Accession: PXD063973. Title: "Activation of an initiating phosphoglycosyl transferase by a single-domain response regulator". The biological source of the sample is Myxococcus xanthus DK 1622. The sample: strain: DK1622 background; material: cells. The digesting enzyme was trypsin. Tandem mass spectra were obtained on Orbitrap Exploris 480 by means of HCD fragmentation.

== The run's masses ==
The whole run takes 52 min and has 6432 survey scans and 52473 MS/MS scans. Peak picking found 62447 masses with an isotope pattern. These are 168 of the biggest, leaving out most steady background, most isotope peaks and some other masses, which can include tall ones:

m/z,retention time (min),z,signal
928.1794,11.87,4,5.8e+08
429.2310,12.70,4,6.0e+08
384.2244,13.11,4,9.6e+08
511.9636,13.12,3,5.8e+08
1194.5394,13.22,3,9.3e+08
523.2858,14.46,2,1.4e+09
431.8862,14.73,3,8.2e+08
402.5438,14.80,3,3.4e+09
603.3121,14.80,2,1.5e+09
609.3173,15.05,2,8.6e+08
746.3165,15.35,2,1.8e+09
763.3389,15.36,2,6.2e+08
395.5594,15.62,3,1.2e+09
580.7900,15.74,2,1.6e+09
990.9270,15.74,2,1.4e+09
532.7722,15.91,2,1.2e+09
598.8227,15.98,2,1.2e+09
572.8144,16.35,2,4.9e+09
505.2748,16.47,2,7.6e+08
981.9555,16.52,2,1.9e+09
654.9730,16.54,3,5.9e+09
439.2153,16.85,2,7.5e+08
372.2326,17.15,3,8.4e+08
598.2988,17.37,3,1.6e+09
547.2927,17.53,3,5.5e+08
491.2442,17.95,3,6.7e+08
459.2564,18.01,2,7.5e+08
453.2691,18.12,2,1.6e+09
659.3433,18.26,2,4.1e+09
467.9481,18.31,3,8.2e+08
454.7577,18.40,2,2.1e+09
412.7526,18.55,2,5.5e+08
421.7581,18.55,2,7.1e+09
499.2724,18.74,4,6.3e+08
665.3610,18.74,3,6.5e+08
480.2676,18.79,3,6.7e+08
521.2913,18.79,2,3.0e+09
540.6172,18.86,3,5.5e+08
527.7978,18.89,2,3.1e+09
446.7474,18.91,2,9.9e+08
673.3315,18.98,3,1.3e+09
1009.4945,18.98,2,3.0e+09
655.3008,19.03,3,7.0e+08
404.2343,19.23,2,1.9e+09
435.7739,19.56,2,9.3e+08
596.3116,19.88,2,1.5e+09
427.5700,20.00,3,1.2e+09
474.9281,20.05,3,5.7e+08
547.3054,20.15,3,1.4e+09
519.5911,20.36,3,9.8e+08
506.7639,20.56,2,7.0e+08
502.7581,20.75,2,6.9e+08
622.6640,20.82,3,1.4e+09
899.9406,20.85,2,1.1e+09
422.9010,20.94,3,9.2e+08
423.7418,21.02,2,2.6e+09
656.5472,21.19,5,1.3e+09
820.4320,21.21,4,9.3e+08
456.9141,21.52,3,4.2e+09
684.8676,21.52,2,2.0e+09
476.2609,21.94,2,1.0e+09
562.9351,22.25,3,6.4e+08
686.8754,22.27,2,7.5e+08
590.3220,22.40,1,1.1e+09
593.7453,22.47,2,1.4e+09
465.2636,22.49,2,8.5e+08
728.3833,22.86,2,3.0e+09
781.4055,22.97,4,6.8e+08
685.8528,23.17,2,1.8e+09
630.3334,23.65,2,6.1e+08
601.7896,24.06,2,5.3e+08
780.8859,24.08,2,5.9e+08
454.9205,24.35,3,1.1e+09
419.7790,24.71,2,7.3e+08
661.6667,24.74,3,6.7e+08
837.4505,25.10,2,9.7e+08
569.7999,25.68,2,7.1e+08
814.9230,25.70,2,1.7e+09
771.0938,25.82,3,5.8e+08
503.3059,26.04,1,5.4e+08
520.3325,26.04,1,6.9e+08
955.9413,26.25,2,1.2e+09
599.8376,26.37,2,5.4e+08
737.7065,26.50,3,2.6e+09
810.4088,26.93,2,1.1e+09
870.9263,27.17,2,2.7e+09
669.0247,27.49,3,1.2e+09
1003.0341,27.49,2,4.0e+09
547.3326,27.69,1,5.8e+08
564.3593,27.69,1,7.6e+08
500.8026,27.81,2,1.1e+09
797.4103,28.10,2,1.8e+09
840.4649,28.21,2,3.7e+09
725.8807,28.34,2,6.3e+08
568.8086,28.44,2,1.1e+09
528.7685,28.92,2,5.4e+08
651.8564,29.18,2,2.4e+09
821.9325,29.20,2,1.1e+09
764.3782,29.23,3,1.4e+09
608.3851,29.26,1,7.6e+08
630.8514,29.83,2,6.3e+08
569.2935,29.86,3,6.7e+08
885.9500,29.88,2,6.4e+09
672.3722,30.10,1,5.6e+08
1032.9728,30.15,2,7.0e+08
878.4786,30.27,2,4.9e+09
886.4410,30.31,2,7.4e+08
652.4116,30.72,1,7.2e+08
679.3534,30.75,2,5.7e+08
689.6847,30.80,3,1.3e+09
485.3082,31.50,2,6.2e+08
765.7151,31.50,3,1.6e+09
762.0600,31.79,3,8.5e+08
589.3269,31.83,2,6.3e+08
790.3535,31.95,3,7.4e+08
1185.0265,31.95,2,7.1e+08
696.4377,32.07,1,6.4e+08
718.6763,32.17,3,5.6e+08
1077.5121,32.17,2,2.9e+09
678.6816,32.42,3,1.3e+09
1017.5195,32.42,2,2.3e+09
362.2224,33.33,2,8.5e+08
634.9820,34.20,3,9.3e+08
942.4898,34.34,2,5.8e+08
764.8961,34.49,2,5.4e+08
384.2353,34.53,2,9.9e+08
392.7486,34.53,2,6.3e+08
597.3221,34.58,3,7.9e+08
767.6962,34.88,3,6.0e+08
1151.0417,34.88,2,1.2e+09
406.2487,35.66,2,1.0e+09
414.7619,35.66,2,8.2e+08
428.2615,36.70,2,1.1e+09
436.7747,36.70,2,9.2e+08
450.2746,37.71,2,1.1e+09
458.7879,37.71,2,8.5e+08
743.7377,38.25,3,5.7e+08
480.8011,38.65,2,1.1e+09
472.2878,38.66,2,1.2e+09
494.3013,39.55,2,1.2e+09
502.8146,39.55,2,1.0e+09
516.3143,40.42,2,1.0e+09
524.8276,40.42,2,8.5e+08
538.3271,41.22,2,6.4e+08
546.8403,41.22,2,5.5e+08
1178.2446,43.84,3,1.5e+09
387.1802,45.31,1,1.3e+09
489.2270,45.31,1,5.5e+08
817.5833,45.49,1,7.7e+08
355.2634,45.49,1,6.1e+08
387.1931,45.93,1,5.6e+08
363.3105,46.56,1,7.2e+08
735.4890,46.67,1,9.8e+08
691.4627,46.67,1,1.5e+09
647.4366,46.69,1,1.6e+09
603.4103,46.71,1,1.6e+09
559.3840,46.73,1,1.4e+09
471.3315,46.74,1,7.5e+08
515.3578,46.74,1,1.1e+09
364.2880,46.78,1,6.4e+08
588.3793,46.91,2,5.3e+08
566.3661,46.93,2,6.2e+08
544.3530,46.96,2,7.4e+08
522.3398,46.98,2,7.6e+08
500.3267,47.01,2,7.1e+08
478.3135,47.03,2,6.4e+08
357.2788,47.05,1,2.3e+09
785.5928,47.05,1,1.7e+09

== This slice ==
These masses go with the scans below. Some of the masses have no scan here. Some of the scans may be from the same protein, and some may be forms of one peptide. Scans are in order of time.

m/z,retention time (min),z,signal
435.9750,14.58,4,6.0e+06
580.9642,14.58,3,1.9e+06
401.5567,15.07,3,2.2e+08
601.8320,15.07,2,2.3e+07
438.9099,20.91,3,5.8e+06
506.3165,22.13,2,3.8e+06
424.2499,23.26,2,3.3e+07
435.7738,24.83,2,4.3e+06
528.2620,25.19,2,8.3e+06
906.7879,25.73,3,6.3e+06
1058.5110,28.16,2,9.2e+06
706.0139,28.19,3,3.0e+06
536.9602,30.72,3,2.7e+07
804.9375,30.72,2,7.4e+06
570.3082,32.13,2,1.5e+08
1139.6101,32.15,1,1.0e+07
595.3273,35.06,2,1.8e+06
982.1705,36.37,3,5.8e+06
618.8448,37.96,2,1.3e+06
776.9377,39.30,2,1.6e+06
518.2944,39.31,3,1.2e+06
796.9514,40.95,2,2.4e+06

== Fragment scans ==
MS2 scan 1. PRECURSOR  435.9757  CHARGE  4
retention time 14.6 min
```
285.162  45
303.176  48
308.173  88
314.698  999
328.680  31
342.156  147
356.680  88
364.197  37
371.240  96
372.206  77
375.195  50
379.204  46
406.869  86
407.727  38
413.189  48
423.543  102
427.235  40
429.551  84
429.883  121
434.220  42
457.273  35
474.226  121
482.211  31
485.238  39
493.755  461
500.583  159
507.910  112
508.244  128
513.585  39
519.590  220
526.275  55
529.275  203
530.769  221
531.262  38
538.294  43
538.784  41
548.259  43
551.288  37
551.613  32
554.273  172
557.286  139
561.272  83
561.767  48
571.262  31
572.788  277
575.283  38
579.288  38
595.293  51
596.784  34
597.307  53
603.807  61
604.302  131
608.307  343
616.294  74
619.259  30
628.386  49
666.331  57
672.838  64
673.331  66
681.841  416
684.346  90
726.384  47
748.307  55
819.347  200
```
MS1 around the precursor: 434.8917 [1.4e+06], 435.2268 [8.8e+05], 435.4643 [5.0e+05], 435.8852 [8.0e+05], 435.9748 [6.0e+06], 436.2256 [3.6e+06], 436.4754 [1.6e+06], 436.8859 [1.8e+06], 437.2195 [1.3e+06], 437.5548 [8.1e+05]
Potential peptides: {"ALGHFASADGADTRPVR": 0.99}
Fragment annotation:
308.173 → int LGH
314.698 → y(5)^2
342.156 → int GHF
371.240 → y(3)
372.206 → y(6)^2
379.204 → b(4)
407.727 → y(7)^2
427.235 → y(8)-18^2
485.238 → y(9)-17^2
493.755 → y(9)^2
500.583 → y(14)^3
519.590 → y(15)^3
526.275 → b(5)
529.275 → y(10)^2
557.286 → y(16)^3
572.788 → y(11)^2
597.307 → b(6)
608.307 → y(12)^2
628.386 → y(5)
666.331 → b(7)-18
672.838 → y(13)-18^2
673.331 → y(13)-17^2
681.841 → y(13)^2
684.346 → b(7)
726.384 → y(6)-17
Probably mixed in: KGAVTISTNMAGR/3 at m/z 435.90, with y(3) 303.176, y(4) 434.220, b(5) 457.273, y(5) 548.259

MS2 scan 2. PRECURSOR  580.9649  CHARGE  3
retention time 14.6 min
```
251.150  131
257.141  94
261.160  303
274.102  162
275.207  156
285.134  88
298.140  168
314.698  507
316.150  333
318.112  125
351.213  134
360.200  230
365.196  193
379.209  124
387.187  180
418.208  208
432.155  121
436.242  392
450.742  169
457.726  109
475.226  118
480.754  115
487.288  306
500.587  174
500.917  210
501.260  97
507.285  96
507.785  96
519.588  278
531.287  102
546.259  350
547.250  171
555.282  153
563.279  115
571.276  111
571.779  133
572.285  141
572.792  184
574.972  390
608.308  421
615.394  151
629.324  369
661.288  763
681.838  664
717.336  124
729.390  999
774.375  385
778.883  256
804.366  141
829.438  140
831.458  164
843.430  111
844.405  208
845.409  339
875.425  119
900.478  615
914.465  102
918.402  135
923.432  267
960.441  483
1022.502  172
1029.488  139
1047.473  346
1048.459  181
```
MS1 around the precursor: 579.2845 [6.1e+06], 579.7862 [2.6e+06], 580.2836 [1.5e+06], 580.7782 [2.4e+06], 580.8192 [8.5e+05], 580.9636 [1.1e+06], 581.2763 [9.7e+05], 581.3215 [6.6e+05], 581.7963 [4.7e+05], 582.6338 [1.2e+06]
Same neutral mass as scan 1, at another charge and at about the same time. Shared peaks include that scan's b(4), y(5)^2, y(11)^2, y(12)^2, y(13)^2, y(14)^3 and y(15)^3.
Potential peptides: {"ALGHFASADGADTRPVR": 0.90}
Fragment annotation:
314.698 → y(5)^2
351.213 → a(4)
379.209 → b(4)
436.242 → y(8)^2
500.587 → y(14)^3
500.917 → y(14)^3 isotope
519.588 → y(15)^3
572.792 → y(11)^2
608.308 → y(12)^2
681.838 → y(13)^2
778.883 → y(15)^2
Probably mixed in: MDANPTLGEGR/2 at m/z 580.77, with b(3) 318.112, y(4) 418.208, b(4) 432.155, y(5) 531.287, y(7) 729.390, y(8) 843.430, y(9) 914.465

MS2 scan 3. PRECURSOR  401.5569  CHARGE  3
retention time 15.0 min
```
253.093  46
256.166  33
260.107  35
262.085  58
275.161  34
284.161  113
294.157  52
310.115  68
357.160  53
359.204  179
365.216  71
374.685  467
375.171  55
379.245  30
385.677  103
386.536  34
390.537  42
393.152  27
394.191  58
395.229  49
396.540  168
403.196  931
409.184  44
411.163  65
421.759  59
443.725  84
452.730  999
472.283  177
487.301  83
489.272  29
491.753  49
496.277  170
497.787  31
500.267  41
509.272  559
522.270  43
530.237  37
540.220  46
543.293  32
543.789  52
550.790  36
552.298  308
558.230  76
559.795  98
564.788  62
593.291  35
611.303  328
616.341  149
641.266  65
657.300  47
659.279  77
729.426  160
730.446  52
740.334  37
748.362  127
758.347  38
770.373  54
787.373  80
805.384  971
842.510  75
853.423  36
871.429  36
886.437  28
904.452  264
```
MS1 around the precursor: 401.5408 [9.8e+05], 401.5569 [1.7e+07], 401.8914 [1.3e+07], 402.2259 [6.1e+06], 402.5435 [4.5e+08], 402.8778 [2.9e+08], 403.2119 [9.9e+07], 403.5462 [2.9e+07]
Potential peptides: {"VC(+57.02)TLLEKPSR": 0.99}
Fragment annotation:
260.107 → b(2)
359.204 → y(3)
365.216 → y(6)^2
421.759 → y(7)^2
472.283 → y(8)^2
487.301 → y(4)
543.293 → y(9)-18^2
543.789 → y(9)-17^2
552.298 → y(9)^2
616.341 → y(5)
729.426 → y(6)
842.510 → y(7)
Probably mixed in: STLVGHDTFTK/3 at m/z 402.54, with y(3) 395.229, y(4) 496.277, y(5) 611.303, y(6) 748.362, y(7) 805.384, y(8) 904.452

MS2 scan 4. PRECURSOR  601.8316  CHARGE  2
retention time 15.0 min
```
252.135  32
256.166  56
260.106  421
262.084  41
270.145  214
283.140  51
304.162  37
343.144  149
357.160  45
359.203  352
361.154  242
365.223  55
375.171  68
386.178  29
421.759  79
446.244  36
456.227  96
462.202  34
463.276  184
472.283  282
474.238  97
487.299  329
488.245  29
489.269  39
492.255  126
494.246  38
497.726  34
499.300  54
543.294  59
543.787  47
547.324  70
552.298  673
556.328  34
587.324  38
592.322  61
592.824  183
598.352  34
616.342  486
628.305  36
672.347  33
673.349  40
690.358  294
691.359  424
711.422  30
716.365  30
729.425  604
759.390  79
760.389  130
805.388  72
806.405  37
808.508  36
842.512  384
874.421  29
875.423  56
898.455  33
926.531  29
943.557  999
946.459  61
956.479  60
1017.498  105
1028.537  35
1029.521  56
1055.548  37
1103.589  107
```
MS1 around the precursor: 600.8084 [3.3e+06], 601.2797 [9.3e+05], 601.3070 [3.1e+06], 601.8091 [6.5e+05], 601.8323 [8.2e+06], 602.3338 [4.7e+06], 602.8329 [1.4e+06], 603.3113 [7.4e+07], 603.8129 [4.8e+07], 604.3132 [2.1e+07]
Same neutral mass as scan 3, at another charge and at about the same time. Shared peaks include scan 3's y(3), y(4), y(5), y(6), y(7), y(7)^2, y(8)^2 and y(9)^2.
Potential peptides: {"VC(+57.02)TLLEKPSR": 0.99}
Fragment annotation:
260.106 → b(2)
262.084 → int C(+57.02)T
343.144 → b(3)-18
357.160 → int C(+57.02)TL-18
359.203 → y(3)
361.154 → b(3)
375.171 → int C(+57.02)TL
421.759 → y(7)^2
446.244 → a(4)
456.227 → b(4)-18
463.276 → y(8)-18^2
472.283 → y(8)^2
474.238 → b(4)
487.299 → y(4)
543.294 → y(9)-18^2
543.787 → y(9)-17^2
552.298 → y(9)^2
587.324 → b(5)
592.824 → prec-18^2
616.342 → y(5)
711.422 → y(6)-18
716.365 → b(6)
729.425 → y(6)
842.512 → y(7)
926.531 → y(8)-17
943.557 → y(8)
1028.537 → b(9)
1103.589 → y(9)

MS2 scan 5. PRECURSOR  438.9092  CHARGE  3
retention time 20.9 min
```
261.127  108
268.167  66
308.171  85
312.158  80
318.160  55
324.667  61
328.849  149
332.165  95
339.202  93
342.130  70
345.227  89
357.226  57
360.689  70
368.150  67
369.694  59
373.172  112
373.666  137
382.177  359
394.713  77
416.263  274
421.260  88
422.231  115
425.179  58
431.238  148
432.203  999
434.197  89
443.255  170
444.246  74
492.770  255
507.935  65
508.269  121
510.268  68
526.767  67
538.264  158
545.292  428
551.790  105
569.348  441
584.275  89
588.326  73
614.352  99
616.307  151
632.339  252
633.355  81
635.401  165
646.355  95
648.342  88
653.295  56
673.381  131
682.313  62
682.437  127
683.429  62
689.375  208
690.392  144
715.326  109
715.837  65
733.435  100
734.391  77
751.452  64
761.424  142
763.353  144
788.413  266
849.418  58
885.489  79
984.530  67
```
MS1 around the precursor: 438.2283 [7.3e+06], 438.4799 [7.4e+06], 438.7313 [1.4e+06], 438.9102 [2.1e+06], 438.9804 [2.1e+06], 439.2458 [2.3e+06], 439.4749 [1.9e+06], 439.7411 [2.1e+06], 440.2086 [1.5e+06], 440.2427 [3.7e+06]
Potential peptides: {"SVVGSPVTYLHR": 0.90}
Fragment annotation:
268.167 → b(3)-18
443.255 → y(7)^2
588.326 → y(4)
614.352 → y(11)^2
689.375 → y(5)
885.489 → y(7)
Probably mixed in: DLTEHGLPVDKLPC(+57.02)R/4 at m/z 438.23, with y(3) 432.203, b(6) 653.295, y(5) 673.381, y(6) 788.413, y(8) 984.530

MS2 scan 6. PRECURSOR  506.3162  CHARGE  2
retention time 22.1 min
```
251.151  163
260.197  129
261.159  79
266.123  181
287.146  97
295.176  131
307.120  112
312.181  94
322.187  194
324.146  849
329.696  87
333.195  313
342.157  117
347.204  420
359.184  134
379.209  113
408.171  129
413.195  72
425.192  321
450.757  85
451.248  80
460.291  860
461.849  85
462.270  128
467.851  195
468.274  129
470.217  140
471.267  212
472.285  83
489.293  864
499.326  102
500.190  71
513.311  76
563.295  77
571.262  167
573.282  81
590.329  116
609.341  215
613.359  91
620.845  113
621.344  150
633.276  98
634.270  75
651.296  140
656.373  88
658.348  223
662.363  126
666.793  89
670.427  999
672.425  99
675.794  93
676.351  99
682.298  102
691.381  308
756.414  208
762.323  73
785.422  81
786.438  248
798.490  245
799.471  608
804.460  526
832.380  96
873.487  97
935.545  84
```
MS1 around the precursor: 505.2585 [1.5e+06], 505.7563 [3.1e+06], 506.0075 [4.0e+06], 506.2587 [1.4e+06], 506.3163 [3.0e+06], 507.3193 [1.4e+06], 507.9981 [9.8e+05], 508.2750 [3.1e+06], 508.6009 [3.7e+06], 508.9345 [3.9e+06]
Potential peptides: {"LVSVNPAALK": 0.45}
Fragment annotation:
260.197 → y(2)
499.326 → y(5)
513.311 → b(5)
613.359 → y(6)
799.471 → y(8)
Probably mixed in: WHTPEETGFHQPILTAR/4 at m/z 505.76, with b(2) 324.146, y(3) 347.204, b(3) 425.192, y(4) 460.291, b(5) 651.296, y(6) 670.427, y(7) 798.490, y(8) 935.545

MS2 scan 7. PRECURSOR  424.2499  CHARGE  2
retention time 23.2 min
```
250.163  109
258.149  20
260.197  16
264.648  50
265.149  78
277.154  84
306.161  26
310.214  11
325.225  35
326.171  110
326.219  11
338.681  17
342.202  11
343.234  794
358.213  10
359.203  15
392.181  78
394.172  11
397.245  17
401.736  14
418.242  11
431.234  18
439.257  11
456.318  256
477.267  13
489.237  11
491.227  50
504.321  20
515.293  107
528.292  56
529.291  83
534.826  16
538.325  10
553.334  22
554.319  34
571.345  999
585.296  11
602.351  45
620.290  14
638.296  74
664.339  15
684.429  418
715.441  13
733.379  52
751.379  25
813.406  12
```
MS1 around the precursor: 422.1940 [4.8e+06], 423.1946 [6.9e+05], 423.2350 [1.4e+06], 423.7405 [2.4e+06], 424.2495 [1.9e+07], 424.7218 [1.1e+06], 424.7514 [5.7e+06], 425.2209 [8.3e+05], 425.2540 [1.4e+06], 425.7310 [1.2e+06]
Potential peptides: {"YIDLPVK": 0.99}
Fragment annotation:
277.154 → b(2)
310.214 → int LPV
325.225 → y(3)-18
326.171 → int DLP
342.202 → int IDL
343.234 → y(3)
392.181 → b(3)
439.257 → int IDLP
456.318 → y(4)
553.334 → y(5)-18
554.319 → y(5)-17
571.345 → y(5)
684.429 → y(6)

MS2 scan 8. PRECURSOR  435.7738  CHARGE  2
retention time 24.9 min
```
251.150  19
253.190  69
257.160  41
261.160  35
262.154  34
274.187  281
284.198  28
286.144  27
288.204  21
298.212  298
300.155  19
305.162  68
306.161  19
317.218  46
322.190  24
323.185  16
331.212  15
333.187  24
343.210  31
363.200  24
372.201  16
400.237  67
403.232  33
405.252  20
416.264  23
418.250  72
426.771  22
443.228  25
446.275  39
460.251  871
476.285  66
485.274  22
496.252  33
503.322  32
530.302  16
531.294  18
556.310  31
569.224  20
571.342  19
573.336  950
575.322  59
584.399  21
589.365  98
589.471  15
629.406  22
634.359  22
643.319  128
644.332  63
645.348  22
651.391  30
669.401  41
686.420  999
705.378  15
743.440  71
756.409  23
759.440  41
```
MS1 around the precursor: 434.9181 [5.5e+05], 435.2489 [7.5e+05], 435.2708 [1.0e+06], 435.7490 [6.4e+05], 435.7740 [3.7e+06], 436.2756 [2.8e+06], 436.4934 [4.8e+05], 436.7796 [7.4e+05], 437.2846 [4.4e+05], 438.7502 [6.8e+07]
Potential peptides: {"ALLLGEVR": 0.95}
Fragment annotation:
257.160 → y(2)-17
274.187 → y(2)
284.198 → int LLG
298.212 → b(3)
300.155 → int LGE
403.232 → y(3)
426.771 → prec-18^2
443.228 → y(4)-17
460.251 → y(4)
556.310 → y(5)-17
573.336 → y(5)
686.420 → y(6)

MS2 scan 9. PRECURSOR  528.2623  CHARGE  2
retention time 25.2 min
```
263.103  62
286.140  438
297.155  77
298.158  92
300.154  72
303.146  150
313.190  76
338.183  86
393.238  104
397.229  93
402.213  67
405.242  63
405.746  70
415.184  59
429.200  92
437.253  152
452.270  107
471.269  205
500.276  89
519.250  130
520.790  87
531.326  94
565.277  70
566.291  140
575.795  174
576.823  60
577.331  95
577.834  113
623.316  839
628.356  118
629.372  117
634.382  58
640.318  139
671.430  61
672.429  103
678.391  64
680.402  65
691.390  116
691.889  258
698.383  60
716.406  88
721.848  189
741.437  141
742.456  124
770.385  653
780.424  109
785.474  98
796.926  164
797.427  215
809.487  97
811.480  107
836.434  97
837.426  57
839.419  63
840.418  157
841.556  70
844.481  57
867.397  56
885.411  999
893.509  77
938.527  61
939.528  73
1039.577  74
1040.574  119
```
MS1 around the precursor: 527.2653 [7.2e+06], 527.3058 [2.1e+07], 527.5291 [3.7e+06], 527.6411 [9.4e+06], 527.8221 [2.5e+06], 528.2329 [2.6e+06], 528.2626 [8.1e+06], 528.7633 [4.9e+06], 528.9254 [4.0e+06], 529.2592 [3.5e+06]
Potential peptides: {"GLDFGEVYR": 0.99}
Fragment annotation:
286.140 → b(3)
338.183 → y(2)
437.253 → y(3)
566.291 → y(4)
623.316 → y(5)
770.385 → y(6)
867.397 → y(7)-18
885.411 → y(7)

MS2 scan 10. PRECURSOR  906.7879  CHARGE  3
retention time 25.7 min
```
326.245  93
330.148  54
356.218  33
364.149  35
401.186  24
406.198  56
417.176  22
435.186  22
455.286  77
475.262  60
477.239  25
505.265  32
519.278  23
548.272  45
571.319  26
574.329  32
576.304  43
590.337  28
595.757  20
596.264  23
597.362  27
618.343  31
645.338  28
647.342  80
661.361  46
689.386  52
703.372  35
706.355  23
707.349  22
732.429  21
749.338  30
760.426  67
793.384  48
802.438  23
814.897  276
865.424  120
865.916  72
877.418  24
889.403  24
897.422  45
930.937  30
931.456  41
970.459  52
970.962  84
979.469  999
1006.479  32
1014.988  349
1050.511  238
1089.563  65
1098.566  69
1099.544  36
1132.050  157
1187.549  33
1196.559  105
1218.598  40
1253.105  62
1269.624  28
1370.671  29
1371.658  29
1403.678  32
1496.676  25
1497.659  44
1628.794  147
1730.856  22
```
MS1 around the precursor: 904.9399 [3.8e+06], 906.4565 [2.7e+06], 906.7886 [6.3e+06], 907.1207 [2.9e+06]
Potential peptides: {"VLLEYAAPMTPQGQEGTEVEVGKDR with an M+1 precursor": 0.99}
Fragment annotation:
326.245 → b(3)
330.148 → int PMT
356.218 → int LLE
364.149 → int EYA
401.186 → int APMT
406.198 → int LEY
435.186 → int EYAA
455.286 → b(4)
475.262 → y(4)
519.278 → int LLEY
574.329 → y(5)
618.343 → b(5)
689.386 → b(6)
703.372 → y(6)
732.429 → a(7)
760.426 → b(7)
802.438 → y(7)
814.897 → y(15)^2
865.424 → y(16)^2
930.937 → y(17)^2
970.459 → y(18)-18^2
970.962 → y(18)-17^2
979.469 → y(18)^2
1006.479 → y(19)-17^2
1014.988 → y(19)^2
1050.511 → y(20)^2
1089.563 → b(10)
1132.050 → y(21)^2
1187.549 → y(22)-18^2
1196.559 → y(22)^2
1218.598 → y(11)
1253.105 → y(23)^2
1403.678 → y(13)
1628.794 → b(15)

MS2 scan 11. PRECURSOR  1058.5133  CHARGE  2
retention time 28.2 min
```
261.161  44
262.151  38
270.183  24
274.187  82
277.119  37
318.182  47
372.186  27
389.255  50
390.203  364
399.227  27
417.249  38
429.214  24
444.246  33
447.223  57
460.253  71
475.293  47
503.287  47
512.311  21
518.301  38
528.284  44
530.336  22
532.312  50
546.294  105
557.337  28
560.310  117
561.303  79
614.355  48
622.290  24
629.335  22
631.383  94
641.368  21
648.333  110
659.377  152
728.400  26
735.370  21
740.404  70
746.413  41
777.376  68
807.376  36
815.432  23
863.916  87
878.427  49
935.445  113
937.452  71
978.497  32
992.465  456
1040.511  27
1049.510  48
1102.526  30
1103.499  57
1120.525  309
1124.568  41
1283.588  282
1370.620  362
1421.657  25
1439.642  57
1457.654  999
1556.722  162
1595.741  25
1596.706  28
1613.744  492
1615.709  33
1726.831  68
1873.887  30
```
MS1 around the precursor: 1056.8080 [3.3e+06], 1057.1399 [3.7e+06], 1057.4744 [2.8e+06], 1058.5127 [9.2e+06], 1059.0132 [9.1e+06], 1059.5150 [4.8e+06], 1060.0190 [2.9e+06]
Potential peptides: {"LEFLGVSSYQGGTESTGEVR": 0.99}
Fragment annotation:
261.161 → int FL
270.183 → int LGV
274.187 → y(2)
277.119 → int EF
318.182 → int FLG
390.203 → b(3)
417.249 → int FLGV
447.223 → int EFLG
460.253 → y(4)
475.293 → a(4)
503.287 → b(4)
532.312 → a(5)
560.310 → b(5)
561.303 → y(5)
631.383 → a(6)
641.368 → b(6)-18
648.333 → y(6)
659.377 → b(6)
728.400 → b(7)-18
746.413 → b(7)
777.376 → y(7)
807.376 → y(16)^2
815.432 → b(8)-18
863.916 → y(17)^2
878.427 → y(8)
935.445 → y(9)
937.452 → y(18)^2
978.497 → b(9)-18
992.465 → y(10)
1049.510 → prec-18^2
1103.499 → y(11)-17
1120.525 → y(11)
1124.568 → b(10)
1283.588 → y(12)
1370.620 → y(13)
1439.642 → y(14)-18
1457.654 → y(14)
1556.722 → y(15)
1595.741 → y(16)-18
1596.706 → y(16)-17
1613.744 → y(16)
1726.831 → y(17)
1873.887 → y(18)

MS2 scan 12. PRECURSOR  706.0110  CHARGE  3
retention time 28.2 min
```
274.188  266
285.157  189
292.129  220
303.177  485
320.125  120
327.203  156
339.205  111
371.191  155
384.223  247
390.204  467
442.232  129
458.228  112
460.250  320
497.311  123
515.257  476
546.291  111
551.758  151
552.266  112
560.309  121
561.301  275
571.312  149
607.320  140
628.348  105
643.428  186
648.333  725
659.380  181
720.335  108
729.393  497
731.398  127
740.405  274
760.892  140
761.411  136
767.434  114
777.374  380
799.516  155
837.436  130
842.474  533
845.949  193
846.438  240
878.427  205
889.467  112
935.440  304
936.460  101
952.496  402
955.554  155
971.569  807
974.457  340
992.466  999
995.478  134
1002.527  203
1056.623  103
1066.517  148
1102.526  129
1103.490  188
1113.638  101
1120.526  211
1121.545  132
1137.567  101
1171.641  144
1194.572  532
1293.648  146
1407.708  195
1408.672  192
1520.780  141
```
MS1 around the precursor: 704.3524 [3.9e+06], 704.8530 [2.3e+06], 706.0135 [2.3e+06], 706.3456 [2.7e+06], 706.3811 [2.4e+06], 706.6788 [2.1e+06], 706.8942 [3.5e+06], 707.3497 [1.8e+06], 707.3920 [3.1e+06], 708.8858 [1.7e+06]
The same neutral mass as scan 11, at another charge and at about the same time. The peaks in common include scan 11's y(4), y(5), y(6), y(7), y(8), y(9), y(10) and y(11).
Potential peptides: {"LEFLGVSSYQGGTESTGEVR": 0.99}
Fragment annotation:
274.188 → y(2)
390.204 → b(3)
460.250 → y(4)
551.758 → y(11)-18^2
560.309 → b(5)
561.301 → y(5)
648.333 → y(6)
659.380 → b(6)
777.374 → y(7)
878.427 → y(8)
935.440 → y(9)
974.457 → y(10)-18
992.466 → y(10)
1103.490 → y(11)-17
1120.526 → y(11)
Probably mixed in: LVGGVAVINVGAATETEMKEK/3 at m/z 706.04, with b(4) 327.203, b(6) 497.311, y(8) 995.478, y(9) 1066.517, y(11) 1194.572

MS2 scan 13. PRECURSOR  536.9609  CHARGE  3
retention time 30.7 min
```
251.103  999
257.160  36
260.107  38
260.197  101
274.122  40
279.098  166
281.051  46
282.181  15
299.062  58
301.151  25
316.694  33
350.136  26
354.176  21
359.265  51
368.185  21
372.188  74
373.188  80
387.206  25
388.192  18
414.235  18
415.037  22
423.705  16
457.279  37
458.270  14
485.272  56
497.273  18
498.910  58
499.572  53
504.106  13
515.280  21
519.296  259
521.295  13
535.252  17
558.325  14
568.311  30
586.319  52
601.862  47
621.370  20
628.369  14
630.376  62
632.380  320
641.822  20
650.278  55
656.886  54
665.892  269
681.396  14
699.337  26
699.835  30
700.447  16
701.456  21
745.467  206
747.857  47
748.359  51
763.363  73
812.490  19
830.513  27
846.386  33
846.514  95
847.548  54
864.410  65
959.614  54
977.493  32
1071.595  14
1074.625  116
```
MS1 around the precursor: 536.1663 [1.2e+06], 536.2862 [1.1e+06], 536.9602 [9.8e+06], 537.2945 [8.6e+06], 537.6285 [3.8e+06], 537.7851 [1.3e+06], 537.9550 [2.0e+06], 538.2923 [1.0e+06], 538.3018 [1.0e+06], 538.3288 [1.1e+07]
Potential peptides: {"DYAGKDLTLIC(+57.02)VLK": 0.99}
Fragment annotation:
251.103 → a(2)
257.160 → int AGK
260.107 → int C(+57.02)V
260.197 → y(2)
274.122 → int IC(+57.02)
279.098 → b(2)
301.151 → int GKD
316.694 → y(5)^2
350.136 → b(3)
359.265 → y(3)
372.188 → int AGKD
373.188 → int IC(+57.02)V
387.206 → int LIC(+57.02)
414.235 → int GKDL
423.705 → b(8)-18^2
519.296 → y(4)
535.252 → b(5)
601.862 → y(10)^2
621.370 → y(11)-18^2
630.376 → y(11)^2
632.380 → y(5)
650.278 → b(6)
656.886 → y(12)-18^2
665.892 → y(12)^2
745.467 → y(6)
763.363 → b(7)
846.514 → y(7)
864.410 → b(8)
977.493 → b(9)
1074.625 → y(9)

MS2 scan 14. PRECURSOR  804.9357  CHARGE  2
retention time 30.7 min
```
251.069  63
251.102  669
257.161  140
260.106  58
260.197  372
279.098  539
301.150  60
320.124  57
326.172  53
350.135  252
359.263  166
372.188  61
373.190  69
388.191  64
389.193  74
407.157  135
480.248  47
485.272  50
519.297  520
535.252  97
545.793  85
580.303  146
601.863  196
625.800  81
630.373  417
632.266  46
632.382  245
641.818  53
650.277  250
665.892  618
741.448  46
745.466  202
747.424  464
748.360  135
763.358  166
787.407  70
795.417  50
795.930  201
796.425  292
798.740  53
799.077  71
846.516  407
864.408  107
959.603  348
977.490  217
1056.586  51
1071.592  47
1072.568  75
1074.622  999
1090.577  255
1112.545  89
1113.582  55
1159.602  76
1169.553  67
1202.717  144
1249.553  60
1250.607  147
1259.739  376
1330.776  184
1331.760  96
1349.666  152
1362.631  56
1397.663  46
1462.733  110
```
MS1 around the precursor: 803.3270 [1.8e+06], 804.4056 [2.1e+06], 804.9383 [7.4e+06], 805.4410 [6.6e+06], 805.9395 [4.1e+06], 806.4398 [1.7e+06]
Same neutral mass as scan 13, in a different charge state and at about the same time. Shared peaks include scan 13's y(4), y(5), y(6), y(7), y(9), y(10)^2, y(11)^2 and y(12)^2.
Potential peptides: {"DYAGKDLTLIC(+57.02)VLK": 0.99}
Fragment annotation:
251.102 → a(2)
257.161 → int AGK
260.106 → int C(+57.02)V
260.197 → y(2)
279.098 → b(2)
301.150 → int GKD
350.135 → b(3)
359.263 → y(3)
372.188 → int AGKD
373.190 → int IC(+57.02)V
407.157 → b(4)
480.248 → b(9)-18^2
519.297 → y(4)
535.252 → b(5)
545.793 → b(10)^2
601.863 → y(10)^2
630.373 → y(11)^2
632.266 → b(6)-18
632.382 → y(5)
650.277 → b(6)
665.892 → y(12)^2
745.466 → y(6)
747.424 → y(13)^2
763.358 → b(7)
795.930 → prec-18^2
796.425 → prec-17^2
846.516 → y(7)
864.408 → b(8)
959.603 → y(8)
977.490 → b(9)
1072.568 → b(10)-18
1074.622 → y(9)
1090.577 → b(10)
1202.717 → y(10)
1250.607 → b(11)
1259.739 → y(11)
1330.776 → y(12)
1349.666 → b(12)

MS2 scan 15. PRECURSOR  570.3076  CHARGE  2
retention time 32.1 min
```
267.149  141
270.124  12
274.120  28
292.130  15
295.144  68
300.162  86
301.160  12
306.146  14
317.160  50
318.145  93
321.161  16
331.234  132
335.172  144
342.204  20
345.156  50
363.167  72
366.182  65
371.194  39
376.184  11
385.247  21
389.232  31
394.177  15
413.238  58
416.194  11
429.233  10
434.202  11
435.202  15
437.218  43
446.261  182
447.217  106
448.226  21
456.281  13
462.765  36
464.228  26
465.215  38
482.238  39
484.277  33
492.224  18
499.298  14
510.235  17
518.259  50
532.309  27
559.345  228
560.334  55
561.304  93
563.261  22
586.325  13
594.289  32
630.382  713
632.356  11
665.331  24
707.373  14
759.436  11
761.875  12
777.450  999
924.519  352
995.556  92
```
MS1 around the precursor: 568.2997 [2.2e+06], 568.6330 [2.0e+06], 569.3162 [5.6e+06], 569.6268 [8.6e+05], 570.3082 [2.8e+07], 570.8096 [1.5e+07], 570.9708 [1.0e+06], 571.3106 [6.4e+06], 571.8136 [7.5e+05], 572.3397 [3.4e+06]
Potential peptides: {"GSAFFAIDLAK": 0.99}
Fragment annotation:
267.149 → int FF-28
295.144 → int FF
306.146 → int SAF
331.234 → y(3)
335.172 → a(4)
342.204 → int IDL
345.156 → b(4)-18
363.167 → b(4)
366.182 → int AFF
389.232 → y(7)^2
413.238 → int AIDL
429.233 → y(4)-17
437.218 → int AFFA
446.261 → y(4)
462.765 → y(8)^2
482.238 → a(5)
492.224 → b(5)-18
510.235 → b(5)
559.345 → y(5)
561.304 → prec-18^2
563.261 → b(6)-18
630.382 → y(6)
759.436 → y(7)-18
777.450 → y(7)
924.519 → y(8)
995.556 → y(9)

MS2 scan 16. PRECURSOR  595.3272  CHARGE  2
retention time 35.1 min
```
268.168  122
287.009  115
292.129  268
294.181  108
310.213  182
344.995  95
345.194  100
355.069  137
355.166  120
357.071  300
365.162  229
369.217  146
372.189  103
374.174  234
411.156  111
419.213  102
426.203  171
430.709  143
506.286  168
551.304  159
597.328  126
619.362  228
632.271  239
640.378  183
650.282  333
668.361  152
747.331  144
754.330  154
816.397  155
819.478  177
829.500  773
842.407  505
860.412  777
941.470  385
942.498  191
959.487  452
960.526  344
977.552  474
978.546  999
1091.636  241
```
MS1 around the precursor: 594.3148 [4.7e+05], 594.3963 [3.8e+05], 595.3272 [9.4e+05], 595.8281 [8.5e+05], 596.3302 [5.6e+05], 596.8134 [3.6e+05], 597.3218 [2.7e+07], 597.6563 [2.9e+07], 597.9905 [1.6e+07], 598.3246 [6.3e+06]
Potential peptides: no reliable match

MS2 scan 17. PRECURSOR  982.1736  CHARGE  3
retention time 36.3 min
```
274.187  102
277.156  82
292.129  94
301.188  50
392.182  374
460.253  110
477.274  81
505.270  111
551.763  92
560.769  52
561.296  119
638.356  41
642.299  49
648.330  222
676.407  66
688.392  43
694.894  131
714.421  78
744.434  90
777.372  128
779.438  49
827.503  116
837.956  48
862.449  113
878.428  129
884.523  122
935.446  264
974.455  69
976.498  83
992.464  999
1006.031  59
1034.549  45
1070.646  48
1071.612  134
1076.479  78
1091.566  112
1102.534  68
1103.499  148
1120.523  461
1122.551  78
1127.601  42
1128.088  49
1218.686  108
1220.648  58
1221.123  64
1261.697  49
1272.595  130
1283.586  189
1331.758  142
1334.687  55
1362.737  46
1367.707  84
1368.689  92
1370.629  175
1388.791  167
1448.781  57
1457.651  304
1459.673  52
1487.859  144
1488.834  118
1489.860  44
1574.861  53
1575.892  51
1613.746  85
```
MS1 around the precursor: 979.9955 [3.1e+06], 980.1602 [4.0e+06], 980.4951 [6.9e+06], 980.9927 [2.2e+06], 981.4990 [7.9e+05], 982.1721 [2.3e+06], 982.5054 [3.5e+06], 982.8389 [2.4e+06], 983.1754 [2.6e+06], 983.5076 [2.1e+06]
Against scan 11, the neutral mass is about 828.49 Da heavier. Recurring here: that scan's y(8), y(9), y(10), y(11), y(12), y(13), y(14) and y(16). Moved by the same mass: scan 11's b(3) to 1218.686 (b(10) here), b(4) to 1331.758 (b(11) here), b(5) to 1388.791 (b(12) here), b(6) to 1487.859 (b(13) here).
Potential peptides: {"YIDLPVKLEFLGVSSYQGGTESTGEVR": 0.99}
Fragment annotation:
274.187 → y(2)
277.156 → b(2)
292.129 → int YQ
392.182 → b(3)
460.253 → y(4)
477.274 → a(4)
505.270 → b(4)
551.763 → y(11)-18^2
560.769 → y(11)^2
561.296 → y(5)
642.299 → y(12)^2
648.330 → y(6)
694.894 → b(12)^2
714.421 → int PVKLEF
744.434 → b(13)^2
777.372 → y(7)
779.438 → b(14)-17^2
878.428 → y(8)
935.446 → y(9)
974.455 → y(10)-18
976.498 → prec-17^3
992.464 → y(10)
1071.612 → b(9)
1102.534 → y(11)-18
1103.499 → y(11)-17
1120.523 → y(11)
1122.551 → y(21)^2
1218.686 → b(10)
1283.586 → y(12)
1331.758 → b(11)
1334.687 → y(25)^2
1370.629 → y(13)
1388.791 → b(12)
1457.651 → y(14)
1487.859 → b(13)
1574.861 → b(14)
1613.746 → y(16)
Probably mixed in: YVHYVNNADPVPTLTGLGGSVDPTAFLK/3 at m/z 982.51, with y(6) 676.407, y(10) 1034.549, b(9) 1076.479, y(14) 1362.737

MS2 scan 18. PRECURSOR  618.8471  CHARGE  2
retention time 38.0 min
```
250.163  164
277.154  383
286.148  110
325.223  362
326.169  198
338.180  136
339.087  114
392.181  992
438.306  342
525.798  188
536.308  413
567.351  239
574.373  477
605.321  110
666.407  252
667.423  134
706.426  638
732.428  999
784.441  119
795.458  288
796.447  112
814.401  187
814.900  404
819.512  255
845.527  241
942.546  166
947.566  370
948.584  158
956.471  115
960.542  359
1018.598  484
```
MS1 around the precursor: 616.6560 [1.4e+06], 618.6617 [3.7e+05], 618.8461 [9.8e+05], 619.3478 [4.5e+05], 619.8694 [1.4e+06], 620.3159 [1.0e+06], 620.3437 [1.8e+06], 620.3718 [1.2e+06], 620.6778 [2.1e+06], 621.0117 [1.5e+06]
Compared with scan 7, the neutral mass is about 389.19 Da heavier. The peaks in common include that scan's b(2) and b(3). Shifted by that mass: that scan's y(3) to 732.428 (y(6) here), y(5) to 960.542 (y(8) here).
Potential peptides: {"YIDLPVKLEF": 0.75}
Fragment annotation:
277.154 → b(2)
325.223 → int PVK
326.169 → int DLP
392.181 → b(3)
438.306 → int LPVK
536.308 → y(4)
567.351 → int PVKLE
732.428 → y(6)
960.542 → y(8)

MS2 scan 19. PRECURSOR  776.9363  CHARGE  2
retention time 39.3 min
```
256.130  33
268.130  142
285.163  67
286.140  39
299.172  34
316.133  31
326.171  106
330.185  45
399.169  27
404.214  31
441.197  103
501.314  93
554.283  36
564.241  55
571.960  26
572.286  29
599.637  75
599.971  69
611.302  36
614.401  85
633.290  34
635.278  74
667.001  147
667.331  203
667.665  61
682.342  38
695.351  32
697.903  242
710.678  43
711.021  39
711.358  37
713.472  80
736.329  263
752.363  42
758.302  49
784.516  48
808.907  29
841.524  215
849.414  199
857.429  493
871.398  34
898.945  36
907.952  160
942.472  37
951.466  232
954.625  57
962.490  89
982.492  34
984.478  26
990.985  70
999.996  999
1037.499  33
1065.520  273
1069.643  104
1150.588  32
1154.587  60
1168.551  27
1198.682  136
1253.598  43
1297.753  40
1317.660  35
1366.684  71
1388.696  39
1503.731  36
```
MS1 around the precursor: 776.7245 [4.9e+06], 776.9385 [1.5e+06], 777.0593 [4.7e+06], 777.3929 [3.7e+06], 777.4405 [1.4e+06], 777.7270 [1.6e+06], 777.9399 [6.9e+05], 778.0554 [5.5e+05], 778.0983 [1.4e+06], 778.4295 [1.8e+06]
Potential peptides: {"SAPVEDLGAVLGGLVR": 0.99}
Fragment annotation:
256.130 → b(3)
501.314 → y(5)
614.401 → y(6)
697.903 → y(14)^2
713.472 → y(7)
784.516 → y(8)
841.524 → y(9)
954.625 → y(10)
1069.643 → y(11)
1198.682 → y(12)
1297.753 → y(13)

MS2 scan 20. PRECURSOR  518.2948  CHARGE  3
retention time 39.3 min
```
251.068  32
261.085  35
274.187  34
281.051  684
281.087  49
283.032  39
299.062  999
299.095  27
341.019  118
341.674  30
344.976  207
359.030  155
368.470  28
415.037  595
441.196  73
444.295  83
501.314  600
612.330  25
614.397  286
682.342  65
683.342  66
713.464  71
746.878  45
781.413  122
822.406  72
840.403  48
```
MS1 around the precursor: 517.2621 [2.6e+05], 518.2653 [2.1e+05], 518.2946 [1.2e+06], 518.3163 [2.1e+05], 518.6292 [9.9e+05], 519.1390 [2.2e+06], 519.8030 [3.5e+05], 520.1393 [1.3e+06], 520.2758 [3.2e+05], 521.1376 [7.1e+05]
Same neutral mass as scan 19, in a different charge state and at about the same time. Recurring here: scan 19's y(5), y(6) and y(7).
Potential peptides: {"SAPVEDLGAVLGGLVR": 0.90}
Fragment annotation:
274.187 → y(2)
441.196 → int PVED
444.295 → y(4)
501.314 → y(5)
614.397 → y(6)
713.464 → y(7)
822.406 → b(9)-18
840.403 → b(9)

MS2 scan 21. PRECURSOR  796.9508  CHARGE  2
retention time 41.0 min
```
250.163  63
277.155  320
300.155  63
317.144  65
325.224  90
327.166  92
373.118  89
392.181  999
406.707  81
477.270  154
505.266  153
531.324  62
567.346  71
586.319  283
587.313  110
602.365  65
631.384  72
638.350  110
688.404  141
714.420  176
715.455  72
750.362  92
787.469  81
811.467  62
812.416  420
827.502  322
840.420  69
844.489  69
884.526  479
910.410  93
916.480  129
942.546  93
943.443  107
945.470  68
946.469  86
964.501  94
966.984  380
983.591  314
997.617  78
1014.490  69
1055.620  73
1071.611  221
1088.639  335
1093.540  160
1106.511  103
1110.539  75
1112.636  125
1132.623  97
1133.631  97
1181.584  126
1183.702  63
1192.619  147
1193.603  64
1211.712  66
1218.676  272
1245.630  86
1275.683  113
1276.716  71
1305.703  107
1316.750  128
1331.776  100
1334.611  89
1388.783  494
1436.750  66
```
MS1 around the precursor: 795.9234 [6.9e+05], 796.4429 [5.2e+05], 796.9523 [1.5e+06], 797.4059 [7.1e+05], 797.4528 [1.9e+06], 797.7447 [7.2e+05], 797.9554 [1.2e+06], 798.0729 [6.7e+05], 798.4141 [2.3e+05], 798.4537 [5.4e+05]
Against scan 7, this peptide measures about 745.40 Da heavier. The peaks in common include scan 7's b(2) and b(3). Shifted by that mass: that scan's y(3) to 1088.639 (y(10) here), y(5) to 1316.750 (y(12) here).
Potential peptides: {"YIDLPVKLEFLGVS": 0.99}
Fragment annotation:
277.155 → b(2)
325.224 → int PVK
392.181 → b(3)
477.270 → a(4)
505.266 → b(4)
714.420 → int PVKLEF
811.467 → b(7)-18
1071.611 → b(9)
1088.639 → y(10)
1183.702 → y(11)-18
1218.676 → b(10)
1316.750 → y(12)
1388.783 → b(12)

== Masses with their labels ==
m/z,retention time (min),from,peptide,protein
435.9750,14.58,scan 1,ALGHFASADGADTRPVR,ydiU
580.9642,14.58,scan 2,ALGHFASADGADTRPVR,ydiU
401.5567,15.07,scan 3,VC(+57.02)TLLEKPSR,hpt
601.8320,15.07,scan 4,VC(+57.02)TLLEKPSR,hpt
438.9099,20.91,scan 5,SVVGSPVTYLHR,Uncharacterized protein (Q1DF54)
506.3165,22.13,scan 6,LVSVNPAALK (only a guess),"ydiU, if the peptide is right"
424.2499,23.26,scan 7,YIDLPVK,hpt
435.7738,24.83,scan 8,ALLLGEVR,ydiU
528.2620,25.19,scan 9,GLDFGEVYR,hpt
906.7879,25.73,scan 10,VLLEYAAPMTPQGQEGTEVEVGKDR with an M+1 precursor,Uncharacterized protein (Q1DF54)
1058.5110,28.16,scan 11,LEFLGVSSYQGGTESTGEVR,hpt
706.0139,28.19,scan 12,LEFLGVSSYQGGTESTGEVR,hpt
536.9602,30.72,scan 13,DYAGKDLTLIC(+57.02)VLK,hpt
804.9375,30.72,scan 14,DYAGKDLTLIC(+57.02)VLK,hpt
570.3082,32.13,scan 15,GSAFFAIDLAK,hpt
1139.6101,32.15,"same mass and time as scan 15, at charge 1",GSAFFAIDLAK,hpt
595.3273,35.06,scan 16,unknown,-
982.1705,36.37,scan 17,YIDLPVKLEFLGVSSYQGGTESTGEVR,hpt
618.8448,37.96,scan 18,YIDLPVKLEF (uncertain),"hpt, if the peptide is right"
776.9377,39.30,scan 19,SAPVEDLGAVLGGLVR,Uncharacterized protein (Q1DF54)
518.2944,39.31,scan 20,SAPVEDLGAVLGGLVR,Uncharacterized protein (Q1DF54)
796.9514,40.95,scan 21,YIDLPVKLEFLGVS,hpt

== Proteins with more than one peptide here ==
- Scans 1, 2 and 8: 2 peptides of Protein nucleotidyltransferase YdiU (ydiU, Q1DDZ9). These scans cover residues 94-101 and 372-388 of its 488 residues. Scan 6 may belong here too.
- Scans 3, 4, 7, 9, 11, 12, 13, 14, 15, 17 and 21: 8 peptides of Hypoxanthine phosphoribosyltransferase (hpt, Q1D299). These scans cover residues 31-82, 126-135 and 158-166 of its 177 residues. Scan 18 may belong here too.
- Scans 5, 10, 19 and 20: 3 peptides of Uncharacterized protein (MXAN_0449, Q1DF54). These scans cover residues 153-177 and 303-330 of its 353 residues.